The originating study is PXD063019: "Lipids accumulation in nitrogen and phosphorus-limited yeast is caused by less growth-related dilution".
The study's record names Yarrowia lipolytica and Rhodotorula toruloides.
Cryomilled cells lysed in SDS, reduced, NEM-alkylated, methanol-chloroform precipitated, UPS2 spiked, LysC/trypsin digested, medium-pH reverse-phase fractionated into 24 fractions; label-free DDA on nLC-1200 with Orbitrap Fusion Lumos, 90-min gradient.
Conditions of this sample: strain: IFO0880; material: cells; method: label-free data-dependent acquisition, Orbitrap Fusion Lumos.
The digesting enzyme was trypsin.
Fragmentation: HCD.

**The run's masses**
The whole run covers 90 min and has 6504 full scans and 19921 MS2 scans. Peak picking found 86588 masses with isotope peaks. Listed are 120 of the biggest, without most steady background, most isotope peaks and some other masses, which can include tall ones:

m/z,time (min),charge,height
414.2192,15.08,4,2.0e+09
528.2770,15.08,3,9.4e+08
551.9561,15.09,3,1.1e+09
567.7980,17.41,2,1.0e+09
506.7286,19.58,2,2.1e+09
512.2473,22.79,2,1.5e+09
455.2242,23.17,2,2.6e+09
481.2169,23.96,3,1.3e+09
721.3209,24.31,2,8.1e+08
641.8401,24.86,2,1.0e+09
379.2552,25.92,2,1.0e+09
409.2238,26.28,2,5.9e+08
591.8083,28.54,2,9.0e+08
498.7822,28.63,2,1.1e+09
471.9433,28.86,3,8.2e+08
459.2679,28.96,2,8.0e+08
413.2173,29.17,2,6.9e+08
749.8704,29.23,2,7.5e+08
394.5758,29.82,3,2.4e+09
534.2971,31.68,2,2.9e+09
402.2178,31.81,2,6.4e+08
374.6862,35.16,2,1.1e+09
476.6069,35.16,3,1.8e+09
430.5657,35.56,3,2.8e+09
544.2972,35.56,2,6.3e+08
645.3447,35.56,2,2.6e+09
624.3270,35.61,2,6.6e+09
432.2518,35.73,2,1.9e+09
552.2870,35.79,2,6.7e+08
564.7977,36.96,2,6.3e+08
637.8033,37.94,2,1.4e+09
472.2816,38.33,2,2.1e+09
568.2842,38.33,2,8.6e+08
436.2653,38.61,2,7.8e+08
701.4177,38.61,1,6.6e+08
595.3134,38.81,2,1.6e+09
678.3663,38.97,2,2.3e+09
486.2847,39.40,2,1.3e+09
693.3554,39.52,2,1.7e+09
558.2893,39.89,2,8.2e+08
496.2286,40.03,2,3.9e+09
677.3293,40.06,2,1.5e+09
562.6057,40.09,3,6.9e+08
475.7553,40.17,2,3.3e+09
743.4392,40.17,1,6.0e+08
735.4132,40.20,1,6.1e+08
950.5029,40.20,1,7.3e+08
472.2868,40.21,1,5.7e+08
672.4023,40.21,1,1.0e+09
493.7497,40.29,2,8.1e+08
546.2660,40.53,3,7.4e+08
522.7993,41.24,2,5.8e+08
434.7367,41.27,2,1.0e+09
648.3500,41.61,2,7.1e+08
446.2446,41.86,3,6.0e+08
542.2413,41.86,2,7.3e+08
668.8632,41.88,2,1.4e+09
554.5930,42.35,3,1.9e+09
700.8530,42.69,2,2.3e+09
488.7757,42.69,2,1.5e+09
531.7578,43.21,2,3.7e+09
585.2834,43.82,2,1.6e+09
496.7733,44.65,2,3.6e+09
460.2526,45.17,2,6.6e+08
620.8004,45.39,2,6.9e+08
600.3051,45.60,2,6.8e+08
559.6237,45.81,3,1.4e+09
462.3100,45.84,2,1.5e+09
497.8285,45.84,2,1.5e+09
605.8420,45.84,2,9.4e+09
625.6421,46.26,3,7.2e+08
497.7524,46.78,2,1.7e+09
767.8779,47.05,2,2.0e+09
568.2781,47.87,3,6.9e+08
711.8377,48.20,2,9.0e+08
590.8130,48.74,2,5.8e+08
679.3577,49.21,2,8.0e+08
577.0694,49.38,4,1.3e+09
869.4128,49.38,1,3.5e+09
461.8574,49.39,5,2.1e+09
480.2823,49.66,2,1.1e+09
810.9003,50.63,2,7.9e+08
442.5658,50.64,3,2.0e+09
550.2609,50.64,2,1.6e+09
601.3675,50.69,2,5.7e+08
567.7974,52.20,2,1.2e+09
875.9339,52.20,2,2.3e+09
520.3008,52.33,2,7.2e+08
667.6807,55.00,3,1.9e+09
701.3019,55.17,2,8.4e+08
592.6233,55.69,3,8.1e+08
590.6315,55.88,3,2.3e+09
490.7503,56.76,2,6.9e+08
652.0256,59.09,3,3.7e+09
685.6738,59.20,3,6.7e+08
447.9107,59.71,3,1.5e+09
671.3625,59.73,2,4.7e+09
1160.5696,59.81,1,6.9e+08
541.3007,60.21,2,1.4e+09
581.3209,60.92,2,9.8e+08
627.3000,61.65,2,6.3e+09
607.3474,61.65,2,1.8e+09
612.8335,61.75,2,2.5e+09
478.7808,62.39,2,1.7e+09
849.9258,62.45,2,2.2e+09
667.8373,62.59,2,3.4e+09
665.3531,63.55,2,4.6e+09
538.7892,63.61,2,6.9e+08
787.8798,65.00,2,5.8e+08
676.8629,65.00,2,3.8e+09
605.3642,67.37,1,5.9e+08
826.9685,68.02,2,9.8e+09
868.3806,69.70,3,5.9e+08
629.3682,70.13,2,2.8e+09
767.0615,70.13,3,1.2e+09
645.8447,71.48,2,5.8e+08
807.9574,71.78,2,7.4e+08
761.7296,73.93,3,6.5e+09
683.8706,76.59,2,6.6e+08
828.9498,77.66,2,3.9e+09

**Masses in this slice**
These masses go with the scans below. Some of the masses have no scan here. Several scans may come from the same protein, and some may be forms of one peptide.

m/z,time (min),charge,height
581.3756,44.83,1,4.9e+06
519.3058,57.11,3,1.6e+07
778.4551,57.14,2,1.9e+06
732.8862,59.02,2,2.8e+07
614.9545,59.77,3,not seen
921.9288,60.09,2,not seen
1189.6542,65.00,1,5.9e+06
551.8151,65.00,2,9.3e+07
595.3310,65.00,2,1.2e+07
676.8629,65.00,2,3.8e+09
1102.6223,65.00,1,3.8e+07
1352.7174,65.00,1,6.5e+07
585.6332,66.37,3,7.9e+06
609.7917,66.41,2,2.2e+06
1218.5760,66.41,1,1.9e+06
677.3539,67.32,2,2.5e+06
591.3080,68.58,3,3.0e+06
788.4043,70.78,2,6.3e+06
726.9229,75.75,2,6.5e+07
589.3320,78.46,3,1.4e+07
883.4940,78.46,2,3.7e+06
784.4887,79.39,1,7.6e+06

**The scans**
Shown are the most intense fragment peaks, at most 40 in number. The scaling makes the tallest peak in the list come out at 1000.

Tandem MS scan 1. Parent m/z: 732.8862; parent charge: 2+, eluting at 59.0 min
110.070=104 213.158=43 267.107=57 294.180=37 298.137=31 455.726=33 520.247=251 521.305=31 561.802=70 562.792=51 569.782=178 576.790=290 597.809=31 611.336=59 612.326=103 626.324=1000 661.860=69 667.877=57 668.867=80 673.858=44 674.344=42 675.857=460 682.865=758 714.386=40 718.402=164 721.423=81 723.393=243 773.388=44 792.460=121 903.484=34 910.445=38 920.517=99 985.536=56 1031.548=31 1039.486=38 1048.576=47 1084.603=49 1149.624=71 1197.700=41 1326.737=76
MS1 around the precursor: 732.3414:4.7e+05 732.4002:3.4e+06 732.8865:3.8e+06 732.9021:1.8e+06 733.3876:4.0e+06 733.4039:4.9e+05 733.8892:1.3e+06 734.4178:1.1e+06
Fragment ions:
- 294.180: y2+
- 298.137: b3-H2O+
- 521.305: y4+
- 674.344: y12-H2O++
- 721.423: y6+
- 792.460: y7+
- 903.484: y8-NH3+
- 920.517: y8+
- 1031.548: y9-NH3+
- 1048.576: y9+
- 1149.624: y10+
Peptide matches:
1. VSETQQASLNLFK 90%

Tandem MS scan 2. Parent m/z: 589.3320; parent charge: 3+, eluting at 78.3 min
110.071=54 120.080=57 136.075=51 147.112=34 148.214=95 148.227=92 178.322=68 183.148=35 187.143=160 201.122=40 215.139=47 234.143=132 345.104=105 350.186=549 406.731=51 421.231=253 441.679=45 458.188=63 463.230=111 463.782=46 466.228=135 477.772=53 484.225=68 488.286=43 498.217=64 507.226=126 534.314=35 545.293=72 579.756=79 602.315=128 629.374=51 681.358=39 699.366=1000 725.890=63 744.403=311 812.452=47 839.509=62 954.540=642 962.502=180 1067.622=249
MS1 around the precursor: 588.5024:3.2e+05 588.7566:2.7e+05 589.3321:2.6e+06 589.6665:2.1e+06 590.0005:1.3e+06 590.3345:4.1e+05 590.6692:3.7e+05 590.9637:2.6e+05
Fragment ions:
- 110.071: immonium H
- 147.112: y1+
- 234.143: y2+
- 350.186: y7++
- 406.731: y8++
- 421.231: b8++
- 463.230: b4+
- 466.228: int. PGPVD
- 477.772: b9++
- 534.314: b10++
- 545.293: y5+
- 602.315: y6+
- 629.374: int. PLHPLA
- 681.358: y7-H2O+
- 699.366: y7+
- 744.403: b7+
- 812.452: y8+
- 954.540: b9+
- 1067.622: b10+
Peptide matches:
1. DPLHPLAPLLPGPVDSK 99%

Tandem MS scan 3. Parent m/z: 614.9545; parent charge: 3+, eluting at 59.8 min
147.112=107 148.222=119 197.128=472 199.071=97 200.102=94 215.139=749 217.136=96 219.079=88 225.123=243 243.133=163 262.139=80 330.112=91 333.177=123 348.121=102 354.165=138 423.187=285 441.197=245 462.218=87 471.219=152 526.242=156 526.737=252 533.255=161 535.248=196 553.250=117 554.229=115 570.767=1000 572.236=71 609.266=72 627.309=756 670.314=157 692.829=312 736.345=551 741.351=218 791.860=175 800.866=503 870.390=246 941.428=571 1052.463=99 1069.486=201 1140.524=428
Fragment ions:
- 147.112: y1+
- 200.102: int. AQ
- 215.139: a2+
- 219.079: int. SM
- 225.123: b2-H2O+
- 243.133: b2+
- 262.139: y2+
- 330.112: int. ESM-H2O
- 333.177: y3+
- 348.121: int. ESM
- 354.165: b3-H2O+
- 441.197: b4-H2O+
- 462.218: y4+
- 471.219: y9++
- 526.242: y10-H2O++
- 526.737: y10-NH3++
- 533.255: y5+
- 535.248: y10++
- 570.767: y11++
- 572.236: b5-H2O+
- 627.309: y12++
- 670.314: y6+
- 692.829: y13++
- 736.345: y14++
- 741.351: y7+
- 791.860: y15-H2O++
- 800.866: y15++
- 870.390: y8+
- 941.428: y9+
- 1052.463: y10-NH3+
- 1069.486: y10+
- 1140.524: y11+
Peptide matches:
1. EIESMIAQAEAHAEADK 99%

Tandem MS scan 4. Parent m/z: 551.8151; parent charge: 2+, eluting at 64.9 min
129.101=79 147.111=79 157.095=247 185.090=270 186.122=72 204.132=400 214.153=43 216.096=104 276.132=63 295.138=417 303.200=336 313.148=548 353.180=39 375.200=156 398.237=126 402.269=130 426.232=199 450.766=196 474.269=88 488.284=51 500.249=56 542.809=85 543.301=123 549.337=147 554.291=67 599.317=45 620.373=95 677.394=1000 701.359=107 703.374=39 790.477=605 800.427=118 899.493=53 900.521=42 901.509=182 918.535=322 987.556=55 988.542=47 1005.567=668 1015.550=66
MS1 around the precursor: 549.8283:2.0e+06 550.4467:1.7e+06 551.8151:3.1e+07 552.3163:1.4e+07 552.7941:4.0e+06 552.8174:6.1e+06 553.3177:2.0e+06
Fragment ions:
- 129.101: y1-H2O+
- 147.111: y1+
- 157.095: a2+
- 185.090: b2+
- 186.122: y2-H2O+
- 204.132: y2+
- 216.096: int. SQ
- 276.132: int. GAF
- 295.138: b3-H2O+
- 303.200: y3+
- 313.148: b3+
- 375.200: int. GAFV
- 398.237: a4+
- 402.269: y4+
- 426.232: b4+
- 542.809: prec-H2O++
- 543.301: prec-NH3++
- 549.337: y5+
- 554.291: b6+
- 620.373: y6+
- 677.394: y7+
- 701.359: b7+
- 790.477: y8+
- 800.427: b8+
- 899.493: b9+
- 901.509: y9-NH3+
- 918.535: y9+
- 987.556: y10-H2O+
- 988.542: y10-NH3+
- 1005.567: y10+
Peptide matches:
1. PSQIGAFVVGK 99%

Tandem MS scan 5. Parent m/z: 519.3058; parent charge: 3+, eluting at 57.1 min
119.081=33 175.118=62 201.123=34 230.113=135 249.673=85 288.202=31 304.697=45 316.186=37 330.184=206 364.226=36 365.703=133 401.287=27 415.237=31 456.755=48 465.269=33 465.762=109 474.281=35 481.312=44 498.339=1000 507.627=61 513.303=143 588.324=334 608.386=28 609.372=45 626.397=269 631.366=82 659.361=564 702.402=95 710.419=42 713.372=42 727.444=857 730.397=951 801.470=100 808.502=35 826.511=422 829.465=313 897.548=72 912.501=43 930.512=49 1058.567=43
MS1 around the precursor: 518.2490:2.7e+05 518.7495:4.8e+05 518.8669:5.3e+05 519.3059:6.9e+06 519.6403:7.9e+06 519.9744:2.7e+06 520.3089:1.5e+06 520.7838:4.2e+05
Fragment ions:
- 175.118: y1+
- 201.123: int. VT
- 230.113: int. TQ
- 249.673: y4++
- 288.202: y2+
- 330.184: b6++
- 364.226: y6++
- 365.703: b7++
- 401.287: y3+
- 415.237: b8++
- 456.755: b9-H2O++
- 465.762: b9++
- 474.281: b4+
- 481.312: y4-NH3+
- 498.339: y4+
- 513.303: prec-H2O+++
- 588.324: b5+
- 609.372: y5-NH3+
- 626.397: y5+
- 631.366: a6+
- 659.361: b6+
- 702.402: a7+
- 710.419: y6-NH3+
- 713.372: b7-NH3+
- 727.444: y6+
- 730.397: b7+
- 801.470: a8+
- 808.502: y7-H2O+
- 826.511: y7+
- 829.465: b8+
- 897.548: y8+
- 912.501: b9-H2O+
- 930.512: b9+
- 1058.567: b10+
Peptide matches:
1. RFLGNAAVTQPLLR 99%

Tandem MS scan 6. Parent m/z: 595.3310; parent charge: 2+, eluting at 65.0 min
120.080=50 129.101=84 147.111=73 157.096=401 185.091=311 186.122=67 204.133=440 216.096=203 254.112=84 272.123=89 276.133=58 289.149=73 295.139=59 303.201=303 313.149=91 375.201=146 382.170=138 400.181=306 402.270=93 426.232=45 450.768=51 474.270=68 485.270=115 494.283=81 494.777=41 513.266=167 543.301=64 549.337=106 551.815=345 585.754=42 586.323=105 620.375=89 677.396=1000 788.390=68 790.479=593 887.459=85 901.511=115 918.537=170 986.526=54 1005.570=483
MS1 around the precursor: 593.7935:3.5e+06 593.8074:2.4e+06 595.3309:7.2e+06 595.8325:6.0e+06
Compared with scan 4, this peptide measures about 87.03 Da heavier. The two peak together, so the shorter may have broken off the longer in the ion source. Recurring here: that scan's y3+, y4+, y5+, y6+, y7+, y8+, y9+ and y10+. Moved by the same mass: that scan's b2+ to 272.123 (b3+ here), b3+ to 400.181 (b4+ here), b4+ to 513.266 (b5+ here), b7+ to 788.390 (b8+ here), b8+ to 887.459 (b9+ here).
Fragment ions:
- 120.080: immonium F
- 129.101: y1-H2O+
- 147.111: y1+
- 157.096: a2+
- 185.091: b2+
- 186.122: y2-H2O+
- 204.133: y2+
- 216.096: int. SQ
- 254.112: b3-H2O+
- 272.123: b3+
- 276.133: int. GAF
- 295.139: int. PSQ-H2O
- 303.201: y3+
- 313.149: int. PSQ
- 375.201: int. GAFV
- 382.170: b4-H2O+
- 400.181: b4+
- 402.270: y4+
- 426.232: int. PSQI
- 485.270: a5+
- 494.283: y10-H2O++
- 494.777: y10-NH3++
- 513.266: b5+
- 543.301: y11-NH3++
- 549.337: y5+
- 551.815: y11++
- 586.323: prec-H2O++
- 620.375: y6+
- 677.396: y7+
- 788.390: b8+
- 790.479: y8+
- 887.459: b9+
- 901.511: y9-NH3+
- 918.537: y9+
- 986.526: b10+
- 1005.570: y10+
Peptide matches:
1. SPSQIGAFVVGK 99%

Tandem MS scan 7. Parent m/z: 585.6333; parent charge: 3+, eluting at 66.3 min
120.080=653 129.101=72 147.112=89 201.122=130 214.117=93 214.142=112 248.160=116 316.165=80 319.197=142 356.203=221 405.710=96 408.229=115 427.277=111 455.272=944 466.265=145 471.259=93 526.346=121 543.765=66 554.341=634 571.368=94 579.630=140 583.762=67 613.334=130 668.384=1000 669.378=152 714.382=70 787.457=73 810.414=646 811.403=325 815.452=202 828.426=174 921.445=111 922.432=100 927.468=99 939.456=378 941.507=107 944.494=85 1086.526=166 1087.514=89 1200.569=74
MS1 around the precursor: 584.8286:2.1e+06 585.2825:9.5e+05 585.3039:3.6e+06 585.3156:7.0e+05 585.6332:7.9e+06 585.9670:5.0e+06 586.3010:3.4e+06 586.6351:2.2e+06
Fragment ions:
- 120.080: immonium F
- 129.101: y1-H2O+
- 147.112: y1+
- 214.117: int. VN
- 248.160: y2+
- 319.197: y3+
- 356.203: b3+
- 408.229: b7++
- 427.277: a4+
- 455.272: b4+
- 466.265: y4+
- 526.346: a5+
- 554.341: b5+
- 579.630: prec-H2O+++
- 613.334: y5+
- 668.384: b6+
- 714.382: y6+
- 787.457: a7+
- 811.403: y7+
- 815.452: b7+
- 922.432: y8-H2O+
- 927.468: b8-NH3+
- 944.494: b8+
- 1087.514: y9+
Peptide matches:
1. RQAVVNFEN(-nh3)TFFATK 60%

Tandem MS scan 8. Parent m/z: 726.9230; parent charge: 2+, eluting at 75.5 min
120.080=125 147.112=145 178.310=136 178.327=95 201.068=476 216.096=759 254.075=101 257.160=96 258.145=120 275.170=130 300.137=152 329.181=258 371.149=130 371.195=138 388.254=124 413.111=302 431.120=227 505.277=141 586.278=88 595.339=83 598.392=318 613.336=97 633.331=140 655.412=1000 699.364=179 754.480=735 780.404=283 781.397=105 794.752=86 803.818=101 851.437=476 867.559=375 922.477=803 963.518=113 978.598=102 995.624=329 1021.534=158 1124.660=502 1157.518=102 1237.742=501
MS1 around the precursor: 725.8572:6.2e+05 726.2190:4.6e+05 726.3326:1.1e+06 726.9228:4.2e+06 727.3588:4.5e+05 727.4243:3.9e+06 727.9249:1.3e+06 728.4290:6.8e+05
Fragment ions:
- 147.112: y1+
- 216.096: b2+
- 257.160: y2-H2O+
- 258.145: y2-NH3+
- 275.170: y2+
- 329.181: b3+
- 388.254: y3+
- 586.278: b5+
- 598.392: y5+
- 655.412: y6+
- 699.364: b6+
- 754.480: y7+
- 781.397: b7-NH3+
- 867.559: y8+
- 978.598: y9-NH3+
- 995.624: y9+
- 1124.660: y10+
- 1237.742: y11+
Peptide matches:
1. SQLEQLVGPLIQK 99%
Likely co-fragmented peptide: DSC(nem)VAAFQWATK (2+), giving b3+ 431.120, y4+ 505.277, y5+ 633.331, y6+ 780.404, y7+ 851.437, y8+ 922.477

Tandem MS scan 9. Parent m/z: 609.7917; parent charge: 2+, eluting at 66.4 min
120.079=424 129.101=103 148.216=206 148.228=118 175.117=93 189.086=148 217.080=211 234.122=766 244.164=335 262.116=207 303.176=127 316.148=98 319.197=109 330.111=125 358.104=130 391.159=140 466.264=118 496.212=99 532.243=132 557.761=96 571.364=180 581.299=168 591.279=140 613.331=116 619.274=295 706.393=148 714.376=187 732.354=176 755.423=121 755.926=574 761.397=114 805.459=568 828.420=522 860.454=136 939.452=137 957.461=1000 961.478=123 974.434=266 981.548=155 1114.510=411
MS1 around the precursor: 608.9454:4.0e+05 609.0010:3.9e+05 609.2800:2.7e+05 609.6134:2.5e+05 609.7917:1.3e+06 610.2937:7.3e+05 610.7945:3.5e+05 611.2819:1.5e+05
Fragment ions:
- 120.079: immonium F
- 129.101: y1-H2O+
- 234.122: a2+
- 262.116: b2+
- 319.197: y3+
- 391.159: b3+
- 466.264: y4+
- 613.331: y5+
- 714.376: y6+
- 828.420: y7+
- 939.452: y8-H2O+
- 957.461: y8+
Peptide matches:
1. NFENTFFATK 99%

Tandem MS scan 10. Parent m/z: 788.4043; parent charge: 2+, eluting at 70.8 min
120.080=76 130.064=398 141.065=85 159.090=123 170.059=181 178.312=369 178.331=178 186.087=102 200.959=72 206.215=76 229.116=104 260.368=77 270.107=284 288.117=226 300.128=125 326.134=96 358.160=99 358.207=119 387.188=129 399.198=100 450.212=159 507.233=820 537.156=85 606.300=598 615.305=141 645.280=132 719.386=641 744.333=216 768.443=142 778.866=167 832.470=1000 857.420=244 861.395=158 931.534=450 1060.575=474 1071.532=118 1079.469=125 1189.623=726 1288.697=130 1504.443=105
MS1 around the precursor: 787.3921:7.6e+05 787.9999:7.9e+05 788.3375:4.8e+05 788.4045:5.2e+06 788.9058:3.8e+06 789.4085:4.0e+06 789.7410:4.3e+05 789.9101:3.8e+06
Fragment ions:
- 141.065: b2-H2O+
- 229.116: int. EV
- 270.107: b3-H2O+
- 288.117: b3+
- 358.160: int. EVE
- 387.188: b4+
- 450.212: y4+
- 507.233: y5+
- 606.300: y6+
- 645.280: b6+
- 719.386: y7+
- 744.333: b7+
- 832.470: y8+
- 857.420: b8+
- 931.534: y9+
- 1060.575: y10+
- 1189.623: y11+
- 1288.697: y12+
Peptide matches:
1. ASEVEEVILVGGMSR 99%

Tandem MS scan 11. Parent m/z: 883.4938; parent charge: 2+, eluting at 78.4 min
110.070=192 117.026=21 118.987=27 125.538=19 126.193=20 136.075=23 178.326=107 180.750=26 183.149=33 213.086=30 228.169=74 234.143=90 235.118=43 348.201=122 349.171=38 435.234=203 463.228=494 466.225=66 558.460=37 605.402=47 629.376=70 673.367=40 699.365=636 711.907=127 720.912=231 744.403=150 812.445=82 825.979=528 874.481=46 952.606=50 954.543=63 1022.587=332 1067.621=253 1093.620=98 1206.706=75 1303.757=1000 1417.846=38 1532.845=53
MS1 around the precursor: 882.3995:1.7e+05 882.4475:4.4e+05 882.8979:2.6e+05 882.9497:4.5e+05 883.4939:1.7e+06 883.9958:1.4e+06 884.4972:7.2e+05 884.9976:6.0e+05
The same neutral mass as scan 2, at another charge and at about the same time. Recurring here: that scan's b4+, b7+, b9+, b10+, y2+, y7+ and y8+.
Fragment ions:
- 110.070: immonium H
- 213.086: b2+
- 234.143: y2+
- 235.118: int. HP
- 348.201: int. PLH
- 349.171: y3+
- 435.234: a4+
- 463.228: b4+
- 466.225: int. PGPVD
- 605.402: int. PLAPLL
- 629.376: int. PLHPLA
- 673.367: b6+
- 699.365: y7+
- 711.907: y14-H2O++
- 720.912: y14++
- 744.403: b7+
- 812.445: y8+
- 825.979: y16++
- 874.481: prec-H2O++
- 954.543: b9+
- 1022.587: y10+
- 1067.621: b10+
- 1093.620: y11+
- 1206.706: y12+
- 1303.757: y13+
- 1532.845: b15+
Peptide matches:
1. DPLHPLAPLLPGPVDSK 99%

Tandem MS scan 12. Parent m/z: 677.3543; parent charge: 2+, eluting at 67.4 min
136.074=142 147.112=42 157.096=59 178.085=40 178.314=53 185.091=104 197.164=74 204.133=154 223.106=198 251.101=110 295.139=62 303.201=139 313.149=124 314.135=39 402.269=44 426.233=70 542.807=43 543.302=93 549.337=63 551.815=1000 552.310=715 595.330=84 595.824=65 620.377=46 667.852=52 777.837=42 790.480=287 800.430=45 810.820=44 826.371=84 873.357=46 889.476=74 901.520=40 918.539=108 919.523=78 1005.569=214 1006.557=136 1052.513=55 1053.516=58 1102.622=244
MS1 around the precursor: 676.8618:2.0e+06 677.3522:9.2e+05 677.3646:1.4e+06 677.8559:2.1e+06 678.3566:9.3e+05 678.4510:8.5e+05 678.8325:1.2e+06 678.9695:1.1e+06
Relative to scan 6, the neutral mass is about 164.05 Da heavier. Recurring here: that scan's y1+, y2+, y3+, y4+, y5+, y6+ and y8+.
Fragment ions:
- 136.074: immonium Y
- 147.112: y1+
- 157.096: int. VG
- 185.091: int. SP
- 204.133: y2+
- 223.106: a2+
- 251.101: b2+
- 303.201: y3+
- 314.135: int. PSQ(deam)
- 402.269: y4+
- 543.302: y11-H2O++
- 549.337: y5+
- 552.310: y11++
- 595.824: y12++
- 620.377: y6+
- 790.480: y8+
- 919.523: y9+
- 1006.557: y10+
Peptide matches:
1. YSPSQ(deam)IGAFVVGK 60%
2. YSPSQIGAFVVGK with an M+1 precursor 15%
The extra dalton could be deamidation or an isotope peak.

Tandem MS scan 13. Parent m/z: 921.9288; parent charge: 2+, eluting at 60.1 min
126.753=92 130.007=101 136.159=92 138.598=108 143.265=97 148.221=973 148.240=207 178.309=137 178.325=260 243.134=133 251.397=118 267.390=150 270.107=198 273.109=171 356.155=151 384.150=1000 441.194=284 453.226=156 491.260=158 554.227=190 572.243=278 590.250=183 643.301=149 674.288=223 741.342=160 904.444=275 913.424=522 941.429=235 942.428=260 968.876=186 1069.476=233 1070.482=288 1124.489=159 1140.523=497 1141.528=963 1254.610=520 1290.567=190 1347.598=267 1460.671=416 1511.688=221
The same neutral mass as scan 3, in a different charge state and at about the same time. Recurring here: that scan's b2+, y7+, y9+, y10+ and y11+.
Fragment ions:
- 243.134: b2+
- 441.194: b4-H2O+
- 572.243: b5-H2O+
- 590.250: b5+
- 741.342: y7+
- 913.424: prec-NH3++
- 941.429: y9+
- 942.428: y9+ iso1
- 1069.476: y10+
- 1070.482: y10+ iso1
- 1140.523: y11+
Peptide matches:
1. EIESMIAQAEAHAEADK 90%

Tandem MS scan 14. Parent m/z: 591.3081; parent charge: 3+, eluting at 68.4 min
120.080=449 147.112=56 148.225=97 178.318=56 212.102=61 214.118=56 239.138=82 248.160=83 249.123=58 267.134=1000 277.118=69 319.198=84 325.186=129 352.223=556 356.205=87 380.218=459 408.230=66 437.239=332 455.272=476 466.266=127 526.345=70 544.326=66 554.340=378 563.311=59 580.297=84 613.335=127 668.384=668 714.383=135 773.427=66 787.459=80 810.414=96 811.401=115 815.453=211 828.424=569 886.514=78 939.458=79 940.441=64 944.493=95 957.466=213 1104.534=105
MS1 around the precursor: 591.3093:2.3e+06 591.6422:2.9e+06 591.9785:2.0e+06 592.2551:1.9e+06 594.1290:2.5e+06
Compared with scan 9, this peptide measures about 553.33 Da heavier. Recurring here: scan 9's y3+, y4+, y5+, y6+, y7+ and y8+. Moved by the same mass: that scan's b2+ to 815.453 (b7+ here), b3+ to 944.493 (b8+ here).
Fragment ions:
- 120.080: immonium F
- 147.112: y1+
- 214.118: int. VN
- 248.160: y2+
- 249.123: int. TF
- 277.118: int. FE
- 319.198: y3+
- 356.205: b3+
- 408.230: b7++
- 455.272: b4+
- 466.266: y4+
- 526.345: a5+
- 554.340: b5+
- 580.297: b10++
- 613.335: y5+
- 668.384: b6+
- 714.383: y6+
- 787.459: a7+
- 810.414: y7-H2O+
- 811.401: y7-NH3+
- 815.453: b7+
- 828.424: y7+
- 939.458: y8-H2O+
- 940.441: y8-NH3+
- 944.493: b8+
- 957.466: y8+
- 1104.534: y9+
Peptide matches:
1. RQAVVNFENTFFATK 99%

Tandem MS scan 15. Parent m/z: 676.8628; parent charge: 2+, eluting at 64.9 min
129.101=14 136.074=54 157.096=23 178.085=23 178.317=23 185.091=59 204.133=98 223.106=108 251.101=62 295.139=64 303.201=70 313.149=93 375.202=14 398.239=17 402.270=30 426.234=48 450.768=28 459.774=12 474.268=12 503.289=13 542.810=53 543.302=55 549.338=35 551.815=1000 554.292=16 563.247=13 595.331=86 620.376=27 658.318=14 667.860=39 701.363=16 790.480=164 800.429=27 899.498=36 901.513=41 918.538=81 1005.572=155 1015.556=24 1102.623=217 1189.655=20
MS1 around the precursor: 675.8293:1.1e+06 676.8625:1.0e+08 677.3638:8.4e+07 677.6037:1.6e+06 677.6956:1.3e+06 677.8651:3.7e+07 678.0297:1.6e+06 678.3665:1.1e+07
Against scan 6, this peptide measures about 163.06 Da heavier. The two peak together, so the shorter may have broken off the longer in the ion source. Recurring here: that scan's y3+, y4+, y5+, y6+, y8+, y9+, y10+ and y11++. Moved by the same mass: scan 6's b4+ to 563.247 (b5+ here).
Fragment ions:
- 129.101: y1-H2O+
- 136.074: immonium Y
- 157.096: int. VG
- 185.091: int. SP
- 204.133: y2+
- 223.106: a2+
- 251.101: b2+
- 295.139: int. PSQ-H2O
- 303.201: y3+
- 313.149: int. PSQ
- 375.202: int. GAFV
- 402.270: y4+
- 426.234: int. PSQI
- 459.774: y9++
- 503.289: y10++
- 542.810: y11-H2O++
- 543.302: y11-NH3++
- 549.338: y5+
- 551.815: y11++
- 554.292: int. PSQIGA
- 563.247: b5+
- 595.331: y12++
- 620.376: y6+
- 658.318: b6-H2O+
- 667.860: prec-H2O++
- 790.480: y8+
- 901.513: y9-NH3+
- 918.538: y9+
- 1005.572: y10+
- 1102.623: y11+
- 1189.655: y12+
Peptide matches:
1. YSPSQIGAFVVGK 99%

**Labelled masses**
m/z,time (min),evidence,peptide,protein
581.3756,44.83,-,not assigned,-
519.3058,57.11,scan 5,RFLGNAAVTQPLLR,Proteophosphoglycan 5 (A0A0K3CDU3)
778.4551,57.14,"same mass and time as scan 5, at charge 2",RFLGNAAVTQPLLR,Proteophosphoglycan 5 (A0A0K3CDU3)
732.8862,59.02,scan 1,VSETQQASLNLFK,"Iron-sulfur cluster biogenesis chaperone, mitochondrial (A0A061B5K6)"
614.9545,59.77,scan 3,EIESMIAQAEAHAEADK,"Iron-sulfur cluster biogenesis chaperone, mitochondrial (A0A061B5K6)"
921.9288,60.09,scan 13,EIESMIAQAEAHAEADK,"Iron-sulfur cluster biogenesis chaperone, mitochondrial (A0A061B5K6)"
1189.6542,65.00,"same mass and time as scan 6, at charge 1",SPSQIGAFVVGK,"Iron-sulfur cluster biogenesis chaperone, mitochondrial (A0A061B5K6)"
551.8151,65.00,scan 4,PSQIGAFVVGK,"Iron-sulfur cluster biogenesis chaperone, mitochondrial (A0A061B5K6)"
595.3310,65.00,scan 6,SPSQIGAFVVGK,"Iron-sulfur cluster biogenesis chaperone, mitochondrial (A0A061B5K6)"
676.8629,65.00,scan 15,YSPSQIGAFVVGK,"Iron-sulfur cluster biogenesis chaperone, mitochondrial (A0A061B5K6)"
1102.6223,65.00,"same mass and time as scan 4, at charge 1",PSQIGAFVVGK,"Iron-sulfur cluster biogenesis chaperone, mitochondrial (A0A061B5K6)"
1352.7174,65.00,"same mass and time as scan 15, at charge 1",YSPSQIGAFVVGK,"Iron-sulfur cluster biogenesis chaperone, mitochondrial (A0A061B5K6)"
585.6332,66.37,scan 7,RQAVVNFEN(-nh3)TFFATK (uncertain),"Iron-sulfur cluster biogenesis chaperone, mitochondrial (A0A061B5K6), if the peptide is right"
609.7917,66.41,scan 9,NFENTFFATK,"Iron-sulfur cluster biogenesis chaperone, mitochondrial (A0A061B5K6)"
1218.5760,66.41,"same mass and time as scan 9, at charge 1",NFENTFFATK,"Iron-sulfur cluster biogenesis chaperone, mitochondrial (A0A061B5K6)"
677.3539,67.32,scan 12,YSPSQ(deam)IGAFVVGK (uncertain),"Iron-sulfur cluster biogenesis chaperone, mitochondrial (A0A061B5K6), if the peptide is right"
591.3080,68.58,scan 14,RQAVVNFENTFFATK,"Iron-sulfur cluster biogenesis chaperone, mitochondrial (A0A061B5K6)"
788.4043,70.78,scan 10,ASEVEEVILVGGMSR,"Iron-sulfur cluster biogenesis chaperone, mitochondrial (A0A061B5K6)"
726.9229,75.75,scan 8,SQLEQLVGPLIQK,"Iron-sulfur cluster biogenesis chaperone, mitochondrial (A0A061B5K6)"
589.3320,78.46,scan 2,DPLHPLAPLLPGPVDSK,Proteophosphoglycan 5 (A0A0K3CDU3)
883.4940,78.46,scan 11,DPLHPLAPLLPGPVDSK,Proteophosphoglycan 5 (A0A0K3CDU3)
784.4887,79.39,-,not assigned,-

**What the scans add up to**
- Scans 1, 3, 4, 6, 8, 9, 10, 13, 14 and 15: 9 peptides of Iron-sulfur cluster biogenesis chaperone, mitochondrial (RHTO0S_10e00210g, A0A061B5K6). These scans cover residues 87-101, 141-153, 329-341, 357-371, 537-553 and 621-633 of its 660 residues. Scans 7 and 12 may belong here too.
- Scans 2, 5 and 11: 2 peptides of Proteophosphoglycan 5 (FGENESH: predicted gene_5.494, A0A0K3CDU3). These scans cover residues 210-226 and 231-244 of its 704 residues.